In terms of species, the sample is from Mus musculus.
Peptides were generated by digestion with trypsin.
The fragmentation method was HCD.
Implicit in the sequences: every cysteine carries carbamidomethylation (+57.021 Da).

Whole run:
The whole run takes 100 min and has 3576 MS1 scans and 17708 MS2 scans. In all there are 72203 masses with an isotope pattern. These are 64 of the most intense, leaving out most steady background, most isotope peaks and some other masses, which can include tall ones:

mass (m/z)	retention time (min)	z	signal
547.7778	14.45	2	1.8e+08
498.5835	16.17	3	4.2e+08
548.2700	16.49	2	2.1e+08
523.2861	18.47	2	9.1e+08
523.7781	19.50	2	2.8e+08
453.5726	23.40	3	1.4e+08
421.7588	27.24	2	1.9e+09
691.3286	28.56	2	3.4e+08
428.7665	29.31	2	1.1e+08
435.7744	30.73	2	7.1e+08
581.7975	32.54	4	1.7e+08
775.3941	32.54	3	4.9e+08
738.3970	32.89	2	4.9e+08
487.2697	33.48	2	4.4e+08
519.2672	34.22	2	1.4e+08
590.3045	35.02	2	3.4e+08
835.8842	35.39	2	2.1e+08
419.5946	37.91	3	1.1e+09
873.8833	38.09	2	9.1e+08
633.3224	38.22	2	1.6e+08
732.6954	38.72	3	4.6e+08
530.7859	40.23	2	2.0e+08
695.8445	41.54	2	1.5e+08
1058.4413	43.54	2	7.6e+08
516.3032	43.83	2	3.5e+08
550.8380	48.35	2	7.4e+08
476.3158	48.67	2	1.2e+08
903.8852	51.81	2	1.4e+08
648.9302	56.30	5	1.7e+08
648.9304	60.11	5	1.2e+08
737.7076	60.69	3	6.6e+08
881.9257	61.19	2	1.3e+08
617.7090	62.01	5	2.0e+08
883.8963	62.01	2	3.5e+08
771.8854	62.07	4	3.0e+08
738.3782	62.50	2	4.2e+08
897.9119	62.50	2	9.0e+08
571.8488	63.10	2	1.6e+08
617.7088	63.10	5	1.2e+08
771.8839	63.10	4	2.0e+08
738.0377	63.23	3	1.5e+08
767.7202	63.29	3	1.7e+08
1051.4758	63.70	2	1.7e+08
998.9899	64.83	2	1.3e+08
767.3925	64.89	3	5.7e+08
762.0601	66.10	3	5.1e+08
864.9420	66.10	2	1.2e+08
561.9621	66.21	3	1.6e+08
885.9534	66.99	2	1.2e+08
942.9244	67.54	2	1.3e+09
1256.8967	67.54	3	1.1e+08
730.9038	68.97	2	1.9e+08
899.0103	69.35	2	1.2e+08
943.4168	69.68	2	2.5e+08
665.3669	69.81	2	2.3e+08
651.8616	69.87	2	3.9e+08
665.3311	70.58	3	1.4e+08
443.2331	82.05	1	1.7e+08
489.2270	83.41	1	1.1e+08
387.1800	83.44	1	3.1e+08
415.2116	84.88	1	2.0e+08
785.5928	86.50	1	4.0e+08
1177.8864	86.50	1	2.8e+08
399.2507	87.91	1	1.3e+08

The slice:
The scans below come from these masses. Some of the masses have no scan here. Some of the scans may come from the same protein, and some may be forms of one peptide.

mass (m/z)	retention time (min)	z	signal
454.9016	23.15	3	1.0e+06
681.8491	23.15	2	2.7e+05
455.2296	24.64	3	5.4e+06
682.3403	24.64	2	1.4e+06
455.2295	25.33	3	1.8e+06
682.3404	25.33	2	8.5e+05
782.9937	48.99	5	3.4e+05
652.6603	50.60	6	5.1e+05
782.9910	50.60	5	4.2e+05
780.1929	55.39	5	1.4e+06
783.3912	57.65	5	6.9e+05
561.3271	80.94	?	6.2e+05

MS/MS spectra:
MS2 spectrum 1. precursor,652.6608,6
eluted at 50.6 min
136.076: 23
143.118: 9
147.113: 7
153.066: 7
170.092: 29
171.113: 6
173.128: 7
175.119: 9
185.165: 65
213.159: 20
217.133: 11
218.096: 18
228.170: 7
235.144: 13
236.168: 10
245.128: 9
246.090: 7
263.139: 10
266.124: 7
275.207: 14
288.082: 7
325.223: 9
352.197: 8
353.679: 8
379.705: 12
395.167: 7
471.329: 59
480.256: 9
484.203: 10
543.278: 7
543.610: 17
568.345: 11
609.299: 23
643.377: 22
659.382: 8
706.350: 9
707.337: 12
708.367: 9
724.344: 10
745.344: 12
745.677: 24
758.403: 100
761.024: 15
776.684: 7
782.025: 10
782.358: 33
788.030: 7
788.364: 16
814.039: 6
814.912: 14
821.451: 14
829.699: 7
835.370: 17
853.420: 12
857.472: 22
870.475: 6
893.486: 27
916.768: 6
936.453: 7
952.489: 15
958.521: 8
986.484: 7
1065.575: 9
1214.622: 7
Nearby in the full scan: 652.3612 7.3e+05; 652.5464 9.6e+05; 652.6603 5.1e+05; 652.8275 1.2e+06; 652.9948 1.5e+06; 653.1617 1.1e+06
Peptide matches:
* IVTIHQEPFVYVKPTM[Oxidation]SDGTCKEEFTVN[Deamidated]GDPVKK - 85%
* something else - 15%
From: Glutamate receptor ionotropic, NMDA 1 (Grin1, P35438)
Ion assignments: Y immonium at 136.076, y1 at 147.113, a2 at 185.165, b2 at 213.159, internal PF-CO at 217.133, internal VK at 228.170, internal VY-CO at 235.144, y4++ at 236.168, internal PF at 245.128, internal VY at 263.139, internal HQ at 266.124, y2 at 275.207, internal N[Deamidated]GD at 288.082, internal VKP at 325.223, internal TIH at 352.197, y7++ at 379.705, internal HQE at 395.167, y4 at 471.329, internal TIHQ at 480.256, y5-H2O at 568.345, y6 at 643.377, y7 at 758.403, b7 at 821.451, y8 at 857.472, y9 at 958.521, b9 at 1065.575

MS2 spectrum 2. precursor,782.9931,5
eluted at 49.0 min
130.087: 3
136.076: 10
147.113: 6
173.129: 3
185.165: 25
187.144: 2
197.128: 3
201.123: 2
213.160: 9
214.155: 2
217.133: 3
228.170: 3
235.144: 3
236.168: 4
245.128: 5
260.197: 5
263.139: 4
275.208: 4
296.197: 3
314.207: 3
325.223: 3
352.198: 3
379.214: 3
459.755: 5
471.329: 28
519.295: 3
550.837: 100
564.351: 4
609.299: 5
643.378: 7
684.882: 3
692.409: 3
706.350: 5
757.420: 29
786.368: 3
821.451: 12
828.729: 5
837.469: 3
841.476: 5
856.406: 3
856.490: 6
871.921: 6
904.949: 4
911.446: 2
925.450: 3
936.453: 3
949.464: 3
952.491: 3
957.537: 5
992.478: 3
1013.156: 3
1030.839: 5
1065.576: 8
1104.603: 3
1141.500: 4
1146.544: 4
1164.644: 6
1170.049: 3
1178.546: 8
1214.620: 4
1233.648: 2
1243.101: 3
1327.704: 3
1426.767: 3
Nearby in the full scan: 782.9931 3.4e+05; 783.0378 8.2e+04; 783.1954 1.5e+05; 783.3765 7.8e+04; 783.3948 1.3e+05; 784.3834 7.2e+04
Peptide matches:
* IVTIHQEPFVYVKPTM[Oxidation]SDGTCKEEFTVNGDPVKK as its M+1 isotope - 95%
From: Glutamate receptor ionotropic, NMDA 1 (Grin1, P35438)
Ion assignments: y1-NH3 at 130.087, Y immonium at 136.076, y1 at 147.113, internal VT-CO at 173.129, a2 at 185.165, internal PV at 197.128, internal VT at 201.123, b2 at 213.160, internal PF-CO at 217.133, internal VK at 228.170, internal VY-CO at 235.144, y4++ at 236.168, internal PF at 245.128, internal VY at 263.139, y2 at 275.208, b3-H2O at 296.197, b3 at 314.207, internal VKP at 325.223, internal TIH at 352.198, y7++ at 379.214, b8++ at 459.755, y4 at 471.329, b5 at 564.351, y6 at 643.378, b6 at 692.409, y7 at 757.420, b7 at 821.451, y22+++ at 828.729, y8 at 856.490, y16++ at 904.949, y9 at 957.537, b9 at 1065.576, y10 at 1104.603, y21-CH4SO++ at 1146.544, b10 at 1164.644, y21++ at 1178.546, y11 at 1233.648, b11 at 1327.704, b12 at 1426.767

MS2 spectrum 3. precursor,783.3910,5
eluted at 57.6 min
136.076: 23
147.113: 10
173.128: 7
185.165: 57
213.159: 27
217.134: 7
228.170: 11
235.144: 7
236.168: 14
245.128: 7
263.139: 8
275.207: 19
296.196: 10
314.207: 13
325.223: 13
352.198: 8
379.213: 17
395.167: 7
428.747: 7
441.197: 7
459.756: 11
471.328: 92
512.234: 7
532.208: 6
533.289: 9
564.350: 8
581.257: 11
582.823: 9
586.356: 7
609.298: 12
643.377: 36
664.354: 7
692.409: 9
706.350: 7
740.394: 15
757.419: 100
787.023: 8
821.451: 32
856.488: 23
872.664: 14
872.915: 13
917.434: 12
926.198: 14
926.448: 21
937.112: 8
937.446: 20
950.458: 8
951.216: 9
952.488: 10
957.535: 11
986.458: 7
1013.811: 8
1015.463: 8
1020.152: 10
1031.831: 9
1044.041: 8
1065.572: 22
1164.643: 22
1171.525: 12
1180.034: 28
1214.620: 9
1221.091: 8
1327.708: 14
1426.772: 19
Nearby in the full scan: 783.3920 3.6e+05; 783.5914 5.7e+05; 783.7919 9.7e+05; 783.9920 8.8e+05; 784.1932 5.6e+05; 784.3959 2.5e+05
Peptide matches:
* IVTIHQEPFVYVKPTM[Oxidation]SDGTCKEEFTVNGDPVKK as its M+3 isotope - 85%
* something else - 15%
From: Glutamate receptor ionotropic, NMDA 1 (Grin1, P35438)
Ion assignments: Y immonium at 136.076, y1 at 147.113, a2 at 185.165, b2 at 213.159, internal PF-CO at 217.134, internal VK at 228.170, internal VY-CO at 235.144, y4++ at 236.168, internal PF at 245.128, internal VY at 263.139, y2 at 275.207, b3-H2O at 296.196, b3 at 314.207, internal VKP at 325.223, internal TIH at 352.198, y7++ at 379.213, internal HQE at 395.167, y8++ at 428.747, b8++ at 459.756, y4 at 471.328, b9++ at 533.289, b5 at 564.350, b10++ at 582.823, y5 at 586.356, y6 at 643.377, b11++ at 664.354, b6 at 692.409, y7-NH3 at 740.394, y7 at 757.419, b7 at 821.451, y8 at 856.488, y9 at 957.535, b9 at 1065.572, b10 at 1164.643, b11 at 1327.708, b12 at 1426.772

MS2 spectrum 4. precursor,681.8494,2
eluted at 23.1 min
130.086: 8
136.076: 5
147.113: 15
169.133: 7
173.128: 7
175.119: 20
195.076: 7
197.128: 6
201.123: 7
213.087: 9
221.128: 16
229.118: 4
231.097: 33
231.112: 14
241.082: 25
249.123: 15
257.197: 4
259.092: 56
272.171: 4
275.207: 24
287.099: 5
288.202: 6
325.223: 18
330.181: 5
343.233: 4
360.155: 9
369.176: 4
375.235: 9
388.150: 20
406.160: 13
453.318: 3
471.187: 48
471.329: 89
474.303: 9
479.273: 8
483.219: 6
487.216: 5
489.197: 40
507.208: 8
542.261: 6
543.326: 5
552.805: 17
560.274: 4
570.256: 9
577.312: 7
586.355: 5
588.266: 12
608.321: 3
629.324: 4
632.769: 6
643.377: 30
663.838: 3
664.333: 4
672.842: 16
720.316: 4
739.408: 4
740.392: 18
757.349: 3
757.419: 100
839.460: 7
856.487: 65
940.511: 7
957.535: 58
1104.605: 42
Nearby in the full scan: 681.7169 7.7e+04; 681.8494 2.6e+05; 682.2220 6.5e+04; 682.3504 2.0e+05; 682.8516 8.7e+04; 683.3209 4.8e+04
Relative to scan 1, this peptide measures about 2548.24 Da lighter. Recurring here: scan 1's y1, y2, y4 and y6.
Peptide matches:
* EEFTVNGDPVKK - 99%
From: Glutamate receptor ionotropic, NMDA 1 (Grin1, P35438)
Ion assignments: y1-NH3 at 130.086, y1 at 147.113, internal PV-CO at 169.133, internal TV-CO at 173.128, internal PV at 197.128, internal TV at 201.123, internal DP at 213.087, internal FT-CO at 221.128, a2 at 231.097, internal FT-H2O at 231.112, b2-H2O at 241.082, internal FT at 249.123, y2-H2O at 257.197, b2 at 259.092, y2 at 275.207, internal NGD at 287.099, internal PVK at 325.223, internal GDPV at 369.176, b3-H2O at 388.150, b3 at 406.160, y4-H2O at 453.318, y4 at 471.329, y9++ at 479.273, b4-H2O at 489.197, b4 at 507.208, y10++ at 552.805, y5 at 586.355, b5-H2O at 588.266, y11-H2O++ at 608.321, y6 at 643.377, parent-H2O++ at 672.842, b6 at 720.316, y7-H2O at 739.408, y7-NH3 at 740.392, y7 at 757.419, y8-NH3 at 839.460, y8 at 856.487, y9-NH3 at 940.511, y9 at 957.535, y10 at 1104.605

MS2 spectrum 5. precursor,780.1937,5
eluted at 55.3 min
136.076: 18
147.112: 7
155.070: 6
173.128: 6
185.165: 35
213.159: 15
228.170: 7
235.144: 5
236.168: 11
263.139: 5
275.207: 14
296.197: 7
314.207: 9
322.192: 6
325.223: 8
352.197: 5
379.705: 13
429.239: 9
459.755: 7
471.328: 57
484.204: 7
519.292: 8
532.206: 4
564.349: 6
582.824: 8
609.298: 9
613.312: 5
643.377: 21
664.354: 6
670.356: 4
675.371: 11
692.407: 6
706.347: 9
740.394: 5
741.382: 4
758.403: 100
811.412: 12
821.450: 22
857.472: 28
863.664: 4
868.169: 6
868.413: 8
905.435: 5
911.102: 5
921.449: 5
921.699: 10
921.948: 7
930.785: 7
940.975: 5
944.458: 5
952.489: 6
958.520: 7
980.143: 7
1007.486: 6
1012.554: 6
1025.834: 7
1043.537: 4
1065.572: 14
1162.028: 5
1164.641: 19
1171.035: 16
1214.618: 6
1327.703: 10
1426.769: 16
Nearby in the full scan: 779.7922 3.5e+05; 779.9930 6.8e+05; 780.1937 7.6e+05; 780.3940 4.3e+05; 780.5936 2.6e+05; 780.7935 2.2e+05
Peptide matches:
* IVTIHQEPFVYVKPTMSDGTCKEEFTVN[Deamidated]GDPVKK as its M+2 isotope - 90%
From: Glutamate receptor ionotropic, NMDA 1 (Grin1, P35438)
Ion assignments: Y immonium at 136.076, y1 at 147.112, a2 at 185.165, b2 at 213.159, internal VK at 228.170, internal VY-CO at 235.144, y4++ at 236.168, internal VY at 263.139, y2 at 275.207, b3-H2O at 296.197, b3 at 314.207, y6++ at 322.192, internal VKP at 325.223, internal TIH at 352.197, y7++ at 379.705, y8++ at 429.239, b8++ at 459.755, y4 at 471.328, internal PTMSD at 532.206, b5 at 564.349, b10++ at 582.824, y6 at 643.377, b11++ at 664.354, b6 at 692.407, y7-H2O at 740.394, y7-NH3 at 741.382, y7 at 758.403, b7 at 821.450, y8 at 857.472, y15-NH3++ at 868.413, y16++ at 905.435, y24+++ at 911.102, b24+++ at 930.785, y9 at 958.520, b18++ at 1043.537, b9 at 1065.572, y21-H2O++ at 1162.028, b10 at 1164.641, y21++ at 1171.035, b11 at 1327.703, b12 at 1426.769

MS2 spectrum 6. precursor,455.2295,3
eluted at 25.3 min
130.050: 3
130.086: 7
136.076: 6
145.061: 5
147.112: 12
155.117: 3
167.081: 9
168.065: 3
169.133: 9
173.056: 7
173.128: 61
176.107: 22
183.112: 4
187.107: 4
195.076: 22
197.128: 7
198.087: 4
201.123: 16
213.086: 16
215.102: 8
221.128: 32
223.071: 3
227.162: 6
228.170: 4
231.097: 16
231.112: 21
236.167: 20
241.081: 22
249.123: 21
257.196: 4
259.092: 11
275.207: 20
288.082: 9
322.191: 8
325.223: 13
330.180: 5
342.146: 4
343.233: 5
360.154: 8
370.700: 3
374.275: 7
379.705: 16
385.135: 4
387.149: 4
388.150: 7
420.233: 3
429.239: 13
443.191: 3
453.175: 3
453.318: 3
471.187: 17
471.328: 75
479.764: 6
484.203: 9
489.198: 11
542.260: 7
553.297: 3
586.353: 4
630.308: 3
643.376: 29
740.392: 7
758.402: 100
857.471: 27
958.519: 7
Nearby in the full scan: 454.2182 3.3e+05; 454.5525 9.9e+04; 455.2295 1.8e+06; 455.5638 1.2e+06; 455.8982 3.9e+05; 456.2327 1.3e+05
Compared with scan 4, this peptide measures about 0.98 Da heavier. Shared peaks include that scan's b2, y1, y2, y4, y5 and y6. Shifted by that mass, divided by the ion's charge: scan 4's y7 to 758.402, y8 to 857.471, y9 to 958.519, y9++ to 479.764, y10++ to 553.297.
Peptide matches:
* EEFTVN[Deamidated]GDPVKK - 99%
From: Glutamate receptor ionotropic, NMDA 1 (Grin1, P35438)
Ion assignments: y1-NH3 at 130.086, internal N[Deamidated]G-CO at 145.061, y1 at 147.112, internal PV-CO at 169.133, internal N[Deamidated]G at 173.056, internal TV-CO at 173.128, internal TV-H2O at 183.112, internal VN[Deamidated]-CO at 187.107, internal PV at 197.128, internal TV at 201.123, internal DP at 213.086, internal VN[Deamidated] at 215.102, internal FT-CO at 221.128, internal VK at 228.170, a2 at 231.097, internal FT-H2O at 231.112, y4++ at 236.167, b2-H2O at 241.081, internal FT at 249.123, y2-H2O at 257.196, b2 at 259.092, y2 at 275.207, internal N[Deamidated]GD at 288.082, y6++ at 322.191, internal PVK at 325.223, y7-H2O++ at 370.700, y3 at 374.275, y7++ at 379.705, internal N[Deamidated]GDP at 385.135, internal VN[Deamidated]GD at 387.149, b3-H2O at 388.150, y8-H2O++ at 420.233, y8++ at 429.239, y4-H2O at 453.318, y4 at 471.328, y9++ at 479.764, b4-H2O at 489.198, y10++ at 553.297, y5 at 586.353, y6 at 643.376, y7-H2O at 740.392, y7 at 758.402, y8 at 857.471, y9 at 958.519

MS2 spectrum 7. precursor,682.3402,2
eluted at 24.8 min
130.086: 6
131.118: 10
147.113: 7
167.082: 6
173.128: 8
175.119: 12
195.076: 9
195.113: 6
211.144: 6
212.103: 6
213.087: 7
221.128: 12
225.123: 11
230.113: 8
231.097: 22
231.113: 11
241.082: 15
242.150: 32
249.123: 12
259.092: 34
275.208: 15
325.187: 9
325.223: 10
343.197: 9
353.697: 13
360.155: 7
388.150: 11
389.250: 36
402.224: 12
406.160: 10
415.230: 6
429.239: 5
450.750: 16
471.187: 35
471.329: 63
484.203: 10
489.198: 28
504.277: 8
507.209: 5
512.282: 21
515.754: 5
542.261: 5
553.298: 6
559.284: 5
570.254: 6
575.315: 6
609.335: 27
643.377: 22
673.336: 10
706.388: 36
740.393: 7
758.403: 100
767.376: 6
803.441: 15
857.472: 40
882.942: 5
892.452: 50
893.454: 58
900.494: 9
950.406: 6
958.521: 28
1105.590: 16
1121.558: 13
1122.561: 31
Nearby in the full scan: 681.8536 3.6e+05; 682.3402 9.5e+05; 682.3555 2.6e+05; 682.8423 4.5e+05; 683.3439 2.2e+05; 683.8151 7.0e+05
The same neutral mass as scan 6, in a different charge state. Shared peaks include scan 6's y2, y4, y6, y7, y8, y8++, y9 and y10++.
Peptide matches:
* EEFTVN[Deamidated]GDPVKK - 99%
From: Glutamate receptor ionotropic, NMDA 1 (Grin1, P35438)
Ion assignments: y1-NH3 at 130.086, y1 at 147.113, internal DP at 213.087, internal FT-CO at 221.128, a2 at 231.097, internal FT-H2O at 231.113, b2-H2O at 241.082, internal FT at 249.123, b2 at 259.092, y2 at 275.208, internal PVK at 325.223, b3-H2O at 388.150, b3 at 406.160, y8++ at 429.239, y4 at 471.329, b4-H2O at 489.198, b4 at 507.209, y10++ at 553.298, y6 at 643.377, parent-H2O++ at 673.336, y7-H2O at 740.393, y7 at 758.403, y8 at 857.472, y9 at 958.521, y10 at 1105.590

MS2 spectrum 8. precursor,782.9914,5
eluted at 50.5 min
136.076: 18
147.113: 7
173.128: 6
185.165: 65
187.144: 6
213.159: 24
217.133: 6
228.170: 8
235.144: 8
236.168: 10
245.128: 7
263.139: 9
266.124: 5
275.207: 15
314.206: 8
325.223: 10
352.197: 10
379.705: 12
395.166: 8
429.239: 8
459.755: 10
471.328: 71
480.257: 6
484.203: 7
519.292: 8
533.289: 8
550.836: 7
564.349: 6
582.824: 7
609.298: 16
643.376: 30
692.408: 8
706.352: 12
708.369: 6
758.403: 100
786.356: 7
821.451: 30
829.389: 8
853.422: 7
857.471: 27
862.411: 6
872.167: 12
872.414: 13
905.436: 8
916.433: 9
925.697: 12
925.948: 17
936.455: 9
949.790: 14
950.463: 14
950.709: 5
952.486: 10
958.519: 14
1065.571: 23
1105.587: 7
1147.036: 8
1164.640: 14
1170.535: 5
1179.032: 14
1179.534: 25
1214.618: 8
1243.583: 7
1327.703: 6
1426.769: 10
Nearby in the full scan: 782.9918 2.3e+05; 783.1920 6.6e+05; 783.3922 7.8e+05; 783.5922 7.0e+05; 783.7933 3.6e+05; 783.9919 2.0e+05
Same neutral mass as scan 1, in a different charge state and at about the same time. Shared peaks include scan 1's y2, y4, y4++, y6, y7, y7++, y8 and y9.
Peptide matches:
* IVTIHQEPFVYVKPTM[Oxidation]SDGTCKEEFTVN[Deamidated]GDPVKK - 95%
From: Glutamate receptor ionotropic, NMDA 1 (Grin1, P35438)
Ion assignments: Y immonium at 136.076, y1 at 147.113, a2 at 185.165, b2 at 213.159, internal PF-CO at 217.133, internal VK at 228.170, internal VY-CO at 235.144, y4++ at 236.168, internal PF at 245.128, internal VY at 263.139, internal HQ at 266.124, y2 at 275.207, b3 at 314.206, internal VKP at 325.223, internal TIH at 352.197, y7++ at 379.705, internal HQE at 395.166, y8++ at 429.239, b8++ at 459.755, y4 at 471.328, internal TIHQ at 480.257, b9++ at 533.289, b5 at 564.349, b10++ at 582.824, y6 at 643.376, b6 at 692.408, y7 at 758.403, y21+++ at 786.356, b7 at 821.451, y8 at 857.471, y16++ at 905.436, y24+++ at 916.433, y9 at 958.519, b9 at 1065.571, y10 at 1105.587, y21-CH4SO++ at 1147.036, b10 at 1164.640, y21++ at 1179.032, y21++ isotope at 1179.534, b11 at 1327.703, b12 at 1426.769

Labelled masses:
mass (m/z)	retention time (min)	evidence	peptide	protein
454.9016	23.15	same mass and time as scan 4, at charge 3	EEFTVNGDPVKK	Grin1
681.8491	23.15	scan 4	EEFTVNGDPVKK	Grin1
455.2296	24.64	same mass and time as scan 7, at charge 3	EEFTVN[Deamidated]GDPVKK	Grin1
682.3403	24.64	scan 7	EEFTVN[Deamidated]GDPVKK	Grin1
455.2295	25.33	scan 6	EEFTVN[Deamidated]GDPVKK	Grin1
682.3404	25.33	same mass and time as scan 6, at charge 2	EEFTVN[Deamidated]GDPVKK	Grin1
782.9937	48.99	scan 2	IVTIHQEPFVYVKPTM[Oxidation]SDGTCKEEFTVNGDPVKK as its M+1 isotope	Grin1
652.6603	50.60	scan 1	IVTIHQEPFVYVKPTM[Oxidation]SDGTCKEEFTVN[Deamidated]GDPVKK	Grin1
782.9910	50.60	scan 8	IVTIHQEPFVYVKPTM[Oxidation]SDGTCKEEFTVN[Deamidated]GDPVKK	Grin1
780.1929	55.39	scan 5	IVTIHQEPFVYVKPTMSDGTCKEEFTVN[Deamidated]GDPVKK as its M+2 isotope	Grin1
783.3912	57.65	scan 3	IVTIHQEPFVYVKPTM[Oxidation]SDGTCKEEFTVNGDPVKK as its M+3 isotope	Grin1
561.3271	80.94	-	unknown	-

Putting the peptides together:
- Scans 1, 2, 3, 4, 5, 6, 7 and 8: 2 peptides of Glutamate receptor ionotropic, NMDA 1 (Grin1, P35438). These scans cover residues 400-433 of its 938 residues.